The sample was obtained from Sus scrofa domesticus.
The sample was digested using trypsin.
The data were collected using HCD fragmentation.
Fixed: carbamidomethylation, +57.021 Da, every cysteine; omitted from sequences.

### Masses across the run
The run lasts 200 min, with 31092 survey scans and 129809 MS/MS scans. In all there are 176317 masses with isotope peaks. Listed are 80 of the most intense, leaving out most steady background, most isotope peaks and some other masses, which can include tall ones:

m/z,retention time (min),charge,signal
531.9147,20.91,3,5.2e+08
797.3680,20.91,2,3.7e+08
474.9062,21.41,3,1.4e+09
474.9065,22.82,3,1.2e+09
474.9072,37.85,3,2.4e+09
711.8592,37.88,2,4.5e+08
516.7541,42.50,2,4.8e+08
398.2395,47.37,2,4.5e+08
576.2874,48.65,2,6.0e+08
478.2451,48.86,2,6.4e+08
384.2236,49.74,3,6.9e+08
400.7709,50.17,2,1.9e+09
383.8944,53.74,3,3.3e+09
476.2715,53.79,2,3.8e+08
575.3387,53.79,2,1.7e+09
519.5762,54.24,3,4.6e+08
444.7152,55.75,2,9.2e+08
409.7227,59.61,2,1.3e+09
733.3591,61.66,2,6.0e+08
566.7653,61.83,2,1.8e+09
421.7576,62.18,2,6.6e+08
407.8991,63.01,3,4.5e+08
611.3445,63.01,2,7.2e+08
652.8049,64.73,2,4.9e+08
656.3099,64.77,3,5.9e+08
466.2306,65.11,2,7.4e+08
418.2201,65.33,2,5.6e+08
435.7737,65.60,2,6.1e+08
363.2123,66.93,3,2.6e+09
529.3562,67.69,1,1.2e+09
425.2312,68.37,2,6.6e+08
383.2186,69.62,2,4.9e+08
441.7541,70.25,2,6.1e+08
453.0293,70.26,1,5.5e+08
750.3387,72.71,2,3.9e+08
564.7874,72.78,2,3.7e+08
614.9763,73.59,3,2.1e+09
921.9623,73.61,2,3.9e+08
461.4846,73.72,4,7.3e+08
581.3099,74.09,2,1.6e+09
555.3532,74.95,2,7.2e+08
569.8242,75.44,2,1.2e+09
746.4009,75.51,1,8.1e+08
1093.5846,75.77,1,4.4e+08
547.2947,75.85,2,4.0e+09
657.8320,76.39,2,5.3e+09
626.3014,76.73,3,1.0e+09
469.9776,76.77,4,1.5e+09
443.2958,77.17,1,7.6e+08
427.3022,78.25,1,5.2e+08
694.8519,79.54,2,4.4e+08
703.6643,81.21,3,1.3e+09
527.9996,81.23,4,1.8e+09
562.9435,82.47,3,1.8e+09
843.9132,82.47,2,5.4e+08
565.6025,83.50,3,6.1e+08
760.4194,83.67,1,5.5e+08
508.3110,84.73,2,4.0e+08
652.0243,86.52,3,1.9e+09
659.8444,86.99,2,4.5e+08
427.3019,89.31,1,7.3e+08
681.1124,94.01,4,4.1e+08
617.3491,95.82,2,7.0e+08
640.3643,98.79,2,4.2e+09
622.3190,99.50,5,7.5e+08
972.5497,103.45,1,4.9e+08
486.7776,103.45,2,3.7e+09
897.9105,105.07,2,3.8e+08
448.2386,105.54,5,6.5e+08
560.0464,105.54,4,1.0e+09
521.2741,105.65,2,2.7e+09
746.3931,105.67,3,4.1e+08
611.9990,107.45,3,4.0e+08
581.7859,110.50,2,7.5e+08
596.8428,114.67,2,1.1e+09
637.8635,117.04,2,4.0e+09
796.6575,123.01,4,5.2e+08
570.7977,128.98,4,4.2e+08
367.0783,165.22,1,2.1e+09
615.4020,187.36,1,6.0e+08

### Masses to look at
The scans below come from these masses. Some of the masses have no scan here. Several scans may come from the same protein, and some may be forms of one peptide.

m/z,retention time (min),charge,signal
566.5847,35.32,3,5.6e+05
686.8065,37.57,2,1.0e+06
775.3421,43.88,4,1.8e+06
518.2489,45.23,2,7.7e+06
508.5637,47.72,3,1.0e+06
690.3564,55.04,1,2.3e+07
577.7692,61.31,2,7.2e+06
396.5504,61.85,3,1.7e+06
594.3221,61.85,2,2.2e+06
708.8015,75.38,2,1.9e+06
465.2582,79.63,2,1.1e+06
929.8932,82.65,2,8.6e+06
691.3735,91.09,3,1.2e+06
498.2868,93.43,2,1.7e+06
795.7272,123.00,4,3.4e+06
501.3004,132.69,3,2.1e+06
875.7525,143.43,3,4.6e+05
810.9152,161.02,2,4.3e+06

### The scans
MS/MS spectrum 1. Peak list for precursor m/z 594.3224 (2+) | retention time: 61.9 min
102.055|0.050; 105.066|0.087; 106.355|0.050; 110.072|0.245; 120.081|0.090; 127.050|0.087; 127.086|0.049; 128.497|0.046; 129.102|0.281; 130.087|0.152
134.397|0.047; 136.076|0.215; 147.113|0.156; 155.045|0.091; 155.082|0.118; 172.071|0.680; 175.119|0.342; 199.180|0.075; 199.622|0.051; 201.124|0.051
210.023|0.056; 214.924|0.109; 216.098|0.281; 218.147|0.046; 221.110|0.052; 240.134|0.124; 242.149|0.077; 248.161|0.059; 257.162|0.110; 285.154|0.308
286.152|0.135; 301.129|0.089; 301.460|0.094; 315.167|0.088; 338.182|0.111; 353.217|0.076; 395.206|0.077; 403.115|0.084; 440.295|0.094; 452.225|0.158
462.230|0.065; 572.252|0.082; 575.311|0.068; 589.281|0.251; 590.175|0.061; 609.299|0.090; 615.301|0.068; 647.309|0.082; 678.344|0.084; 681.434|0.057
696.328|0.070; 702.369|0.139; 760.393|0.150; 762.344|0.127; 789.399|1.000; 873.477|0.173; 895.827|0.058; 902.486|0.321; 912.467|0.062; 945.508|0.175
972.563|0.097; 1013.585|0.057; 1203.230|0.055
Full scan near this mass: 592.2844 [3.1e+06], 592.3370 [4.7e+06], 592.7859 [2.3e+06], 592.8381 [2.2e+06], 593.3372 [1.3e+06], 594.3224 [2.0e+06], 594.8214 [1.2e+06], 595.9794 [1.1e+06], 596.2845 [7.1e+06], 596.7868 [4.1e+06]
Interpreted peaks: 175.119 y1+ +R | 462.230 y4+ +GTE | 575.311 y5+ +I | 760.393 y7+ +NA | 873.477 y8+ +I | 216.098 b2+ +SQ | 315.167 b3+ +V | 286.152 y2-H2O+ | 102.055 immonium E
Rank 1: SQVINAIGTER (prob. 95%)
Another precursor seems to contribute: GNLISIHNYR (2+), giving 172.071 b2+ | 285.154 b3+ | 338.182 y2+ | 452.225 y3+ | 589.281 y4+ | 702.369 y5+ | 789.399 y6+ | 902.486 y7+

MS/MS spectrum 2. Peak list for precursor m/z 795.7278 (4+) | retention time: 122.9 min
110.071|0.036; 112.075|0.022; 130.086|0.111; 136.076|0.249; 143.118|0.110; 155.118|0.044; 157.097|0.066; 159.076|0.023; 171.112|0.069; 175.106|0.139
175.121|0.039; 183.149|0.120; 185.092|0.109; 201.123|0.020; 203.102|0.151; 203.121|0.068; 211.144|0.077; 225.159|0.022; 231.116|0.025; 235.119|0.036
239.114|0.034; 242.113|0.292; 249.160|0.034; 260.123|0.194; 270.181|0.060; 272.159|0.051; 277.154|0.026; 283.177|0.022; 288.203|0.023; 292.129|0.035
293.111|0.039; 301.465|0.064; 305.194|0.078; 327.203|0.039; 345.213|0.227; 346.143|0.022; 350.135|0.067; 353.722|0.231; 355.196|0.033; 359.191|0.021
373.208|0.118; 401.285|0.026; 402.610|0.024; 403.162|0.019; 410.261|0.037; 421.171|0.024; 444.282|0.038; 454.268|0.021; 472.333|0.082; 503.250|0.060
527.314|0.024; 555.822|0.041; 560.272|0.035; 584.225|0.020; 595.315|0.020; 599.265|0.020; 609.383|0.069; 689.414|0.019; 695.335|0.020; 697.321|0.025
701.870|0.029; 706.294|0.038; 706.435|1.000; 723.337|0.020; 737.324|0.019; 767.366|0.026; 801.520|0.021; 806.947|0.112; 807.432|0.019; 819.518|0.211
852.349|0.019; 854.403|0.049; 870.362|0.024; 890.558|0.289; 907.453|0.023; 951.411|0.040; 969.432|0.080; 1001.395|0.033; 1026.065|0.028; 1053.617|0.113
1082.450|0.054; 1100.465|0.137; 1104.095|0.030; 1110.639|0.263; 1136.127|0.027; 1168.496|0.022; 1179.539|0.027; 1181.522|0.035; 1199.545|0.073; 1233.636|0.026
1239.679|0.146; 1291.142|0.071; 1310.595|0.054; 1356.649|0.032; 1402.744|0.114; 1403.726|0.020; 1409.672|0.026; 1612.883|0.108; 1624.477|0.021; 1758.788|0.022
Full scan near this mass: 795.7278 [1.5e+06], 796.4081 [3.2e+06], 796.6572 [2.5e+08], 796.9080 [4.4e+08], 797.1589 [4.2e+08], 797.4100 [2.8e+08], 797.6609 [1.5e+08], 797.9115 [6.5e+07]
Interpreted peaks: nothing assigned
Rank 1: no confident match

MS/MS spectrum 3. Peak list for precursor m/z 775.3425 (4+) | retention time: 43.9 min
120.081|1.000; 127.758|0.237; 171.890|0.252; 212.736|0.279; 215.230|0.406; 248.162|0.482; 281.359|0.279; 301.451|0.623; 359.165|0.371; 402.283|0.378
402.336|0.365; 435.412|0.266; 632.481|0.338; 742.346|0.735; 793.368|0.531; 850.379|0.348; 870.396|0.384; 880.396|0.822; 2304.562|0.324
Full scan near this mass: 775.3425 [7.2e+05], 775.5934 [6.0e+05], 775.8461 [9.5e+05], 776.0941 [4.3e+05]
Interpreted peaks: 248.162 y2+ +TK | 793.368 y8+ | 880.396 y9+ +S | 850.379 y16++ | 359.165 b3+ +DSR | 742.346 b7+ | 870.396 b9+ +AG | 120.081 immonium F
Rank 1: DSRPSQAAGDNQGDEAKDQTFSGGTSQDTK (prob. 60%)

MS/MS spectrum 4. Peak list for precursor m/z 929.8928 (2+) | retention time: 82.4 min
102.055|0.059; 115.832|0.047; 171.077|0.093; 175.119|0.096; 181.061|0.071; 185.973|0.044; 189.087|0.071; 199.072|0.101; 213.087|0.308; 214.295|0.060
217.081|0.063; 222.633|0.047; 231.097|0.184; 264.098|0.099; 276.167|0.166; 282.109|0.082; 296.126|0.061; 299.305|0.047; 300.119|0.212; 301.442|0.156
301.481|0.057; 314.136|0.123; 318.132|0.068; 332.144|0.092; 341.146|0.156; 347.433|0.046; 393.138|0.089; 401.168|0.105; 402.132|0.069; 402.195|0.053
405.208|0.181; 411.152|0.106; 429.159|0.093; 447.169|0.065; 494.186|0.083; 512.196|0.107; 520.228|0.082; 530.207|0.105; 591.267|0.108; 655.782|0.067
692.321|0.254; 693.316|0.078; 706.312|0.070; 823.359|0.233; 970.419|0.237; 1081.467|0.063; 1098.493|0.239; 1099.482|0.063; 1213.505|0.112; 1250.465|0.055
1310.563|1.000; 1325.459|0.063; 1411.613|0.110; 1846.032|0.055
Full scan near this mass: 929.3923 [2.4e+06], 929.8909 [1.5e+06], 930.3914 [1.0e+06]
Interpreted peaks: 175.119 y1+ +R | 276.167 y2+ +T | 405.208 y3+ +E | 520.228 y4+ +D | 591.267 y5+ +A | 692.321 y6+ +T | 823.359 y7+ +M | 970.419 y8+ +F | 1098.493 y9+ +Q | 1213.505 y10+ +D | 1310.563 y11+ +P | 655.782 y11++ | 1411.613 y12+ +T | 706.312 y12++ | 217.081 b2+ +ES | 318.132 b3+ +T | 447.169 b4+ +E | 1081.467 y9-NH3+ | 199.072 b2-H2O+ | 300.119 b3-H2O+ | 429.159 b4-H2O+ | 530.207 b5-H2O+ | 1250.465 b11-NH3+ | 102.055 a1+ | 189.087 a2+ | 213.087 internal-PD | 231.097 internal-TE | 296.126 internal-TPD-H2O | 314.136 internal-TPD | 332.144 internal-TET | 341.146 internal-PDQ
Rank 1: ESTETPDQFMTADETR picked at isotope +1 (prob. 99%)

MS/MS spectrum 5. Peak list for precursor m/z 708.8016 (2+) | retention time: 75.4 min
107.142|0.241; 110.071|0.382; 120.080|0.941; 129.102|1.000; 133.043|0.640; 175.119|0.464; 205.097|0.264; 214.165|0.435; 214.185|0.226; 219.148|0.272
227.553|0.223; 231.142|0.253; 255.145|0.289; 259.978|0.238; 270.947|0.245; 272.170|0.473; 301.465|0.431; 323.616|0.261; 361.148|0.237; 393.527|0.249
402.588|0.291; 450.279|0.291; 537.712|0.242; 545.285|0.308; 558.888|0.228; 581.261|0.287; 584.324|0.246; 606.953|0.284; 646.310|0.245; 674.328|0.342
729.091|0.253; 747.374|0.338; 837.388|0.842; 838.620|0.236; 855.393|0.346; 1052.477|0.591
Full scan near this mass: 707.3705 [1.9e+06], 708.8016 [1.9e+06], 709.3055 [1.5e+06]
Interpreted peaks: 175.119 y1+ +R | 272.170 y2+ +P | 545.285 y4+ +CL | 674.328 y5+ +E | 837.388 y6+ +Y | 1052.477 y8+ +SQ | 205.097 b2+ +FG | 255.145 y2-NH3+ | 120.080 immonium F | 133.043 immonium C(cam)
Rank 1: FGCSQYECLPR (prob. 99%)

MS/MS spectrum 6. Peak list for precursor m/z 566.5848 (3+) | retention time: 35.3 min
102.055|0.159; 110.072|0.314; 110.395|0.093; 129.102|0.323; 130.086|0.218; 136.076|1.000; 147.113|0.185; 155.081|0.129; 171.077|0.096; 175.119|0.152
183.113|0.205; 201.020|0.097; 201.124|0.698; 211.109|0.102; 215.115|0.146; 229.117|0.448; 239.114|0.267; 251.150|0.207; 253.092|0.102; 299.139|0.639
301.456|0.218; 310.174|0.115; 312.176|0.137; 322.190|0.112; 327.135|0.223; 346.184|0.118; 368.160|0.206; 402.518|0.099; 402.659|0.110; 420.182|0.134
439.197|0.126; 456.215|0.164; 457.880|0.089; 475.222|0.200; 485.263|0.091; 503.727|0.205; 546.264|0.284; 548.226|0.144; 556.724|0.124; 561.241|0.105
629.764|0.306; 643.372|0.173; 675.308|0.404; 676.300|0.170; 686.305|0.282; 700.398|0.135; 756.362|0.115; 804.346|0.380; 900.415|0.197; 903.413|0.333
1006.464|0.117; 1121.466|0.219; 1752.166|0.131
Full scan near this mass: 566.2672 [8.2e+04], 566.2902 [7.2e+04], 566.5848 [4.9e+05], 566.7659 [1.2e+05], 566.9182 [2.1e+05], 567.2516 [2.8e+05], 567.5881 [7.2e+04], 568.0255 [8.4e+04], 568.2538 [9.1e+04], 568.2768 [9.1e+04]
Interpreted peaks: 147.113 y1+ +K | 368.160 y7++ | 1006.464 y9+ +DR | 503.727 y9++ | 1121.466 y10+ +D | 561.241 y10++ | 629.764 y11++ +H | 420.182 y11+++ | 686.305 y12++ +L | 327.135 b2+ +YY | 129.102 y1-H2O+ | 130.086 y1-NH3+ | 299.139 a2+ | 102.055 immonium E | 110.072 immonium H | 136.076 immonium Y
Rank 1: YYLHDDREGEGSEK (prob. 90%)

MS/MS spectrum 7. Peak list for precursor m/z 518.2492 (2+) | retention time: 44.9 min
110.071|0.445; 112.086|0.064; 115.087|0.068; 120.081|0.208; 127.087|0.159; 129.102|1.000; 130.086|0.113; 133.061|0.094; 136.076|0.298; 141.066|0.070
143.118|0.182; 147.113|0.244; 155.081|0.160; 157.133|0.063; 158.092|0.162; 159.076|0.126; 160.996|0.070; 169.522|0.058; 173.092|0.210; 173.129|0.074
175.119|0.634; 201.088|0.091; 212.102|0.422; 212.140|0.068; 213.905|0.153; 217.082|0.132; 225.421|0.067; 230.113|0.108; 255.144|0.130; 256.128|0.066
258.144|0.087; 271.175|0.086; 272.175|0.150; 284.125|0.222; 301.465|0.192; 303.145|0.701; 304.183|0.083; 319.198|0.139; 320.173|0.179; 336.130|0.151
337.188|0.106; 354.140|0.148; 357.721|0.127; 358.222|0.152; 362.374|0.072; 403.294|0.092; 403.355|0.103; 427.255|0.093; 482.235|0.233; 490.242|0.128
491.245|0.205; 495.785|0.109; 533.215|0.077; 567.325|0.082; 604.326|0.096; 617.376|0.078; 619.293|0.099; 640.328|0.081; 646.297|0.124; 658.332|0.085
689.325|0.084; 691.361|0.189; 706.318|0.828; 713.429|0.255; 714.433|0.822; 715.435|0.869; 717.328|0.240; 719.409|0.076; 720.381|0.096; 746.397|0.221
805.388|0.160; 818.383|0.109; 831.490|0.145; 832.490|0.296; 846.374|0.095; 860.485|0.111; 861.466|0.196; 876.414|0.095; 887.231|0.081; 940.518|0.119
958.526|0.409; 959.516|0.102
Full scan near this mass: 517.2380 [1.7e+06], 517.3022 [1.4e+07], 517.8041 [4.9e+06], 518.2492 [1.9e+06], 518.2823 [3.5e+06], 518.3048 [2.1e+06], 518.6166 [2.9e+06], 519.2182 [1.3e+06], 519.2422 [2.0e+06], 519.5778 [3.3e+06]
Interpreted peaks: 175.119 y1+ +R | 272.175 y2+ +P | 490.242 y4+ +MS | 619.293 y5+ +E | 706.318 y6+ +S | 805.388 y7+ +V | 876.414 y8+ +A | 482.235 y9++ +S | 159.076 b2+ +AS | 230.113 b3+ +A | 158.092 y1-NH3+ | 255.144 y2-NH3+ | 141.066 b2-H2O+ | 212.102 b3-H2O+ | 258.144 internal-SAV | 112.086 immonium R-NH3
Rank 1: ASAVSEMSPR picked at isotope +1 (prob. 99%)

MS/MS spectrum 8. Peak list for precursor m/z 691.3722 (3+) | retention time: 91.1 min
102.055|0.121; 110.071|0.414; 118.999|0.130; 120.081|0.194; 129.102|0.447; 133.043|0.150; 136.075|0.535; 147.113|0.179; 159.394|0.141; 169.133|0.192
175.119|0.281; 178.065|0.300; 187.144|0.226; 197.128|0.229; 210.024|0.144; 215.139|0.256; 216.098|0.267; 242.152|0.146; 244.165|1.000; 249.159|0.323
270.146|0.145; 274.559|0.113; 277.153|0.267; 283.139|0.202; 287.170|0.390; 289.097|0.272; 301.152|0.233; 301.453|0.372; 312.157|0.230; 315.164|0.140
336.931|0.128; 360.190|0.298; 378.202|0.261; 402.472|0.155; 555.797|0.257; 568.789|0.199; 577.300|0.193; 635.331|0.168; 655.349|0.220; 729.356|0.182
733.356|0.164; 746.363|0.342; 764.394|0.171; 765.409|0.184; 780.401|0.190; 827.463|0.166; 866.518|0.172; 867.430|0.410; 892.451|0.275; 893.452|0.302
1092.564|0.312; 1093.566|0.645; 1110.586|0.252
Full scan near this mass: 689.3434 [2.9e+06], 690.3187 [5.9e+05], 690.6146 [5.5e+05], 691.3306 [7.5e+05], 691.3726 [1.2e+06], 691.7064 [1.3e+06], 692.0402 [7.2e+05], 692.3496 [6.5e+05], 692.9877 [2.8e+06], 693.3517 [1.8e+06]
Interpreted peaks: nothing assigned
Rank 1: no reliable match

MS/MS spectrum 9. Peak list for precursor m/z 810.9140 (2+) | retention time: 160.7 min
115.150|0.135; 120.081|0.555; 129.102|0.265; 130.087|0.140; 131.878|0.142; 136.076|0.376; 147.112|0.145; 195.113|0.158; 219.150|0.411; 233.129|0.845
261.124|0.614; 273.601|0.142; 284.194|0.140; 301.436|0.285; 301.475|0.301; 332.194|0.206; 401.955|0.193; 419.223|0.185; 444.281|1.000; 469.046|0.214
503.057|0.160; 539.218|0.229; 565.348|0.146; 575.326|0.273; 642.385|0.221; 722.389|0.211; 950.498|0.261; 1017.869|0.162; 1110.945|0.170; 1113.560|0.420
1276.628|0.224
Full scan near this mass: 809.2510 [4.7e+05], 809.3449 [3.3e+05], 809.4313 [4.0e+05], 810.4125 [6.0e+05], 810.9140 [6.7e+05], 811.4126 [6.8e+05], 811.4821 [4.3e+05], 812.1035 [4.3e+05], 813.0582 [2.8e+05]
Interpreted peaks: 147.112 y1+ +K | 444.281 y4+ +PSL | 575.326 y5+ +M | 722.389 y6+ +F | 950.498 y8+ +DL | 1113.560 y9+ +Y | 1276.628 y10+ +Y | 129.102 y1-H2O+ | 130.087 y1-NH3+ | 219.150 a2+ | 233.129 internal-PY-CO | 261.124 internal-PY | 120.081 immonium F | 136.076 immonium Y
Rank 1: FVPYYDLFMPSLK picked at isotope +1 (prob. 75%) / FVPYYDIFMPSLK picked at isotope +1 (prob. 25%)

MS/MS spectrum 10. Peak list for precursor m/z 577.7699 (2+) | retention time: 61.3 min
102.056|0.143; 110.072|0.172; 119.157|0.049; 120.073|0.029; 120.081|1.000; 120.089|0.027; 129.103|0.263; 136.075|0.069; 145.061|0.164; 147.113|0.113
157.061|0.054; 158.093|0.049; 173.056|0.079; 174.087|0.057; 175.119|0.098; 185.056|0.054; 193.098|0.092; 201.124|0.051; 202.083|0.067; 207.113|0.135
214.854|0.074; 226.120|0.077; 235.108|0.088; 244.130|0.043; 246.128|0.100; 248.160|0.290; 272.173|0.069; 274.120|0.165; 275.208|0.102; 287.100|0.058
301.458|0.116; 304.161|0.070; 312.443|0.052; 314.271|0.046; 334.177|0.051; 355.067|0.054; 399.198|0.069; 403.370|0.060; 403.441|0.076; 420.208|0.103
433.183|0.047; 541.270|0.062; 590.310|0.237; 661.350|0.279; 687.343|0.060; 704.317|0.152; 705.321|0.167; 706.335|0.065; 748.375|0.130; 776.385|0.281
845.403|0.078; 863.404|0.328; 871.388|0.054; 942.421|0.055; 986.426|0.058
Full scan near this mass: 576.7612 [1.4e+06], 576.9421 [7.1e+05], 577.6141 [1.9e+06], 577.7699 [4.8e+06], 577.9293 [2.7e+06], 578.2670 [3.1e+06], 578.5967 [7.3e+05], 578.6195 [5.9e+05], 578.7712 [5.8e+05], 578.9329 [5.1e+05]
Interpreted peaks: 147.113 y1+ +K | 248.160 y2+ +T | 420.208 y4+ +GD | 590.310 y6+ +GL | 661.350 y7+ +A | 776.385 y8+ +D | 863.404 y9+ +S | 145.061 b2+ +GS | 129.103 y1-H2O+ | 845.403 y9-H2O+ | 274.120 b3-H2O+ | 173.056 internal-GD | 207.113 internal-SF-CO | 235.108 internal-SF | 120.081 immonium F
Rank 1: GSFSDAGLGDTK (prob. 99%)

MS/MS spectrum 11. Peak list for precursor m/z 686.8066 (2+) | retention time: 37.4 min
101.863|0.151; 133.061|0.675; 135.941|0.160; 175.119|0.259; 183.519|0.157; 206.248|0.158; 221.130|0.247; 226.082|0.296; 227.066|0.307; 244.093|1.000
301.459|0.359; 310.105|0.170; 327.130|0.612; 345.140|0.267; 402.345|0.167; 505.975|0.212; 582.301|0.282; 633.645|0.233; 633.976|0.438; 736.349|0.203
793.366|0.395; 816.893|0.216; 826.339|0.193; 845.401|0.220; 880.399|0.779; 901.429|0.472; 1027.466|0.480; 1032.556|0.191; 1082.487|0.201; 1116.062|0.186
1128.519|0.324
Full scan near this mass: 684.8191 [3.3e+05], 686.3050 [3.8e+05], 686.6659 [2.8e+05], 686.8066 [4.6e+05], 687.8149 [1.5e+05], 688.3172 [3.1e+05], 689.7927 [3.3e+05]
Interpreted peaks: 736.349 y7+ | 793.366 y8+ +G | 880.399 y9+ +S | 1027.466 y10+ +F | 1128.519 y11+ +T | 244.093 b2+ +DQ | 345.140 b3+ +T | 226.082 b2-H2O+ | 227.066 b2-NH3+ | 327.130 b3-H2O+
Rank 1: DQTFSGGTSQDTK picked at isotope +1 (prob. 90%)

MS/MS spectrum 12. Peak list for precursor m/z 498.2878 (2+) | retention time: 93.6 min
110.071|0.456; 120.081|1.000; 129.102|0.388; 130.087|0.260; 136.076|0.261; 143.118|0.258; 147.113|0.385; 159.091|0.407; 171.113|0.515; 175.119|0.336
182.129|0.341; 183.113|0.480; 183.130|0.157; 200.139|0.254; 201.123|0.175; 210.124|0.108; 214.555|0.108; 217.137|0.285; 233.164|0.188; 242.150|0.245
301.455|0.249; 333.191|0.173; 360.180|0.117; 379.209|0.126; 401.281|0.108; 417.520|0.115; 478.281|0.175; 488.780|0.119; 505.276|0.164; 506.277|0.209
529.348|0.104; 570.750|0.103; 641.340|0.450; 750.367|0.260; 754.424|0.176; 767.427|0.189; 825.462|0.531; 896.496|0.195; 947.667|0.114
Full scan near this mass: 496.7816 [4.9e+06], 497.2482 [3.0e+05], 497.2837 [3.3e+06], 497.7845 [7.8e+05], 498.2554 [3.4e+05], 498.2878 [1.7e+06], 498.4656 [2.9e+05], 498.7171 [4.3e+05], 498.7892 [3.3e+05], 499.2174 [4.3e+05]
Interpreted peaks: 175.119 y1+ +R | 478.281 y4+ +GFV | 641.340 y5+ +Y | 754.424 y6+ +L | 825.462 y7+ +A | 896.496 y8+ +A | 171.113 b2+ +VA | 242.150 b3+ +A | 143.118 a2+ | 120.081 immonium F | 136.076 immonium Y
Rank 1: VAALYGFVR (prob. 99%)

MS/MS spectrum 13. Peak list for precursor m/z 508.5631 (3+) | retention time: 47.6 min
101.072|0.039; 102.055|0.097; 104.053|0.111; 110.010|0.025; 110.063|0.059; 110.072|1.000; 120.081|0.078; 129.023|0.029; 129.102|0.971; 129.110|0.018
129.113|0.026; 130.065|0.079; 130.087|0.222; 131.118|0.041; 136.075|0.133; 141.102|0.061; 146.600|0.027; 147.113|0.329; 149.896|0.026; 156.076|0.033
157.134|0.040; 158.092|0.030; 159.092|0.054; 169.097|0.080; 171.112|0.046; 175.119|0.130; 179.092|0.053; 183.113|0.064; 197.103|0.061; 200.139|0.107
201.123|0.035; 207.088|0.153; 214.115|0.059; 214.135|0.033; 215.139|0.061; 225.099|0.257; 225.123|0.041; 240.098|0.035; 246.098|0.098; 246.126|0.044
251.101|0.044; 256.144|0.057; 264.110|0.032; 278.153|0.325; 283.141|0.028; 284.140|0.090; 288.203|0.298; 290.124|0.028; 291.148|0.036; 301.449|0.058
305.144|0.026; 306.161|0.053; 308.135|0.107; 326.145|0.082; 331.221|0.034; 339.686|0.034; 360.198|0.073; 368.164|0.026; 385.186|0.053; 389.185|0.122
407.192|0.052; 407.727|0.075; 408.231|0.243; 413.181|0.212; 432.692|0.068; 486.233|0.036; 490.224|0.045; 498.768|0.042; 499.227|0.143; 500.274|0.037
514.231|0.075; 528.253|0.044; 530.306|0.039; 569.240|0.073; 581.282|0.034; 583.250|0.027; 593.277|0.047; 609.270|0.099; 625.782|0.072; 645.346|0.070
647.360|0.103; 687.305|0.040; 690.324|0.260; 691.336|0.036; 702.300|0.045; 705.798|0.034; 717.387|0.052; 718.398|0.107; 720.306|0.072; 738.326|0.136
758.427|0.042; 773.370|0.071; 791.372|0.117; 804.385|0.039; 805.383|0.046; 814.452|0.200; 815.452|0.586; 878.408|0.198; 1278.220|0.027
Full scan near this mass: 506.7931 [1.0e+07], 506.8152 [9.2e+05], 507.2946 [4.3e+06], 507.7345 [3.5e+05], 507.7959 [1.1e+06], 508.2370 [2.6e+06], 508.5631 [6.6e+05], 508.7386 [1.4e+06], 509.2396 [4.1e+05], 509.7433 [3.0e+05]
Interpreted peaks: 175.119 y1+ +R | 331.221 y2+ +R | 690.324 y5+ +EDD | 389.185 y6++ +S | 432.692 y7++ +S | 569.240 y10++ +SAD | 625.782 y11++ +L | 705.798 y12++ +C | 158.092 y1-NH3+ | 246.126 a2+ | 102.055 immonium E | 129.113 immonium R
Rank 1: LCLSADSSEDDRR (prob. 90%)

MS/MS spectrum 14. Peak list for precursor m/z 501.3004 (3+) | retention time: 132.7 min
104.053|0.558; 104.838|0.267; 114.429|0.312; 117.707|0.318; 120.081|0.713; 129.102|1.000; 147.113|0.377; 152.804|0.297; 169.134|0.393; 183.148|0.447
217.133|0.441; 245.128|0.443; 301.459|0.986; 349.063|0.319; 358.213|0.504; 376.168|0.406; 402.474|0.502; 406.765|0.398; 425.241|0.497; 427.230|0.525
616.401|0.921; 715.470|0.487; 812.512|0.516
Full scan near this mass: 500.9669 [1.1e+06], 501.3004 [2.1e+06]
Interpreted peaks: 147.113 y1+ +K | 616.401 y5+ | 715.470 y6+ +V | 406.765 y7++ +P | 376.168 b3+ +MPF | 129.102 y1-H2O+ | 358.213 internal-PFI | 425.241 internal-PVLD | 104.053 immonium M | 120.081 immonium F
Rank 1: MPFISIPVLDIKK picked at isotope +1 (prob. 90%)

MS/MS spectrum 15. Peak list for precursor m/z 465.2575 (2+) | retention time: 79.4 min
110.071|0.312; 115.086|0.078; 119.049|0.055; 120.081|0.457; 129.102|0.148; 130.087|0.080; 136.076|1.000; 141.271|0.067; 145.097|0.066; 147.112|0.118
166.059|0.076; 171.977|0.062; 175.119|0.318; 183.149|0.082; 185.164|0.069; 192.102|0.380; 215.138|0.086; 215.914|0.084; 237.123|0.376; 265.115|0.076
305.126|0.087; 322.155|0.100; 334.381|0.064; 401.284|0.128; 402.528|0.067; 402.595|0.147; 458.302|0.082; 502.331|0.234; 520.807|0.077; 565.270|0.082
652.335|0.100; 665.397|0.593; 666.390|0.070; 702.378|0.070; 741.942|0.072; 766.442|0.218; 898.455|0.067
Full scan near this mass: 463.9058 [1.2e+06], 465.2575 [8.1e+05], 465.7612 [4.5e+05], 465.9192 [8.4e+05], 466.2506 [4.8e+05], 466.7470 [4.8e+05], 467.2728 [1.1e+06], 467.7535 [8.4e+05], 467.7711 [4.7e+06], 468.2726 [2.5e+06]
Interpreted peaks: 175.119 y1+ +R | 401.284 y3+ +LL | 502.331 y4+ +T | 665.397 y5+ +Y | 766.442 y6+ +T | 265.115 b2+ +YT | 237.123 a2+ | 215.138 internal-TL | 136.076 immonium Y
Rank 1: YTYTLLR (prob. 98%)

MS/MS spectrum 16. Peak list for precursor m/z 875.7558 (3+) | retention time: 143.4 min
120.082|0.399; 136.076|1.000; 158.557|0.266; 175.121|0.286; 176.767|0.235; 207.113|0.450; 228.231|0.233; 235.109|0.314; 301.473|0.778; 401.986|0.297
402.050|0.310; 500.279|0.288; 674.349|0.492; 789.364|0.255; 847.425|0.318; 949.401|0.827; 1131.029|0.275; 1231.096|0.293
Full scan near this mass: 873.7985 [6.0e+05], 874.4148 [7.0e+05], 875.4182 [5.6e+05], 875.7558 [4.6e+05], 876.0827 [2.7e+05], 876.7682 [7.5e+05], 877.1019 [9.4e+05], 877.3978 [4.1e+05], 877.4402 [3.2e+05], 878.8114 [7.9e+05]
Interpreted peaks: 175.121 y1+ +R | 500.279 y4+ +PEV | 674.349 y6+ +SS | 789.364 y7+ +D | 949.401 y8+ +C | 235.109 b2+ +YA | 207.113 a2+ | 120.082 immonium F | 136.076 immonium Y
Rank 1: YAEYFLRPMLQYVCDSSPEVR picked at isotope +2 (prob. 75%) / YAEYFLRPMLQ(deam)YVCDSSPEVR picked at isotope +1 (prob. 15%)

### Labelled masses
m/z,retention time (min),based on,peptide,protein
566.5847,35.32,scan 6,YYLHDDREGEGSEK,THRAP3
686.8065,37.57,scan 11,DQTFSGGTSQDTK picked at isotope +1,THRAP3
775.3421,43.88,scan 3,DSRPSQAAGDNQGDEAKDQTFSGGTSQDTK (uncertain),"THRAP3, if the peptide is right"
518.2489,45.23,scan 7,ASAVSEMSPR picked at isotope +1,THRAP3
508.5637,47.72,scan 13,LCLSADSSEDDRR,RECK
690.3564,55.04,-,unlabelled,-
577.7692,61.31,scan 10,GSFSDAGLGDTK,THRAP3
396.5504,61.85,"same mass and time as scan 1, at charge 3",SQVINAIGTER,Dedicator of cytokinesis protein 1 (A0A8D1C3M9)
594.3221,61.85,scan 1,SQVINAIGTER,Dedicator of cytokinesis protein 1 (A0A8D1C3M9)
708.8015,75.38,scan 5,FGCSQYECLPR,RECK
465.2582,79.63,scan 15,YTYTLLR,UBXN6
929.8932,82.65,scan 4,ESTETPDQFMTADETR picked at isotope +1,CD44 antigen (A0A8D1W5I2)
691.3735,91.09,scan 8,unlabelled,-
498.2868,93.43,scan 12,VAALYGFVR,UBXN6
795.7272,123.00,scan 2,unlabelled,-
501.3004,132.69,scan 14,MPFISIPVLDIKK picked at isotope +1,RECK
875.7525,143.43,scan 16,YAEYFLRPMLQYVCDSSPEVR picked at isotope +2 (uncertain),IPO5
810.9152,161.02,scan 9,FVPYYDLFMPSLK picked at isotope +1 (I or L uncertain),IPO5

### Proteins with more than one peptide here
- Scans 5, 13 and 14: 3 peptides of Reversion-inducing cysteine-rich protein with Kazal motifs (RECK, A0A8D1CN53). These scans cover residues 392-404, 614-626 and 704-714 of its 973 residues.
- Scans 6, 7, 10 and 11: 4 peptides of Thyroid hormone receptor-associated protein 3 (THRAP3, A0A4X1VYM7). These scans cover residues 203-215, 237-246, 377-388 and 883-896 of its 958 residues. Scan 3 may belong here too.
- Scans 9 and 16: 2 peptides of Importin 5 (IPO5, A0A5G2RIC0). These scans cover residues 557-569 and 932-952 of its 1127 residues.
- Scans 12 and 15: 2 peptides of UBX domain-containing protein 6 (UBXN6, A0A287AXN7). These scans cover residues 449-455 and 474-482 of its 556 residues.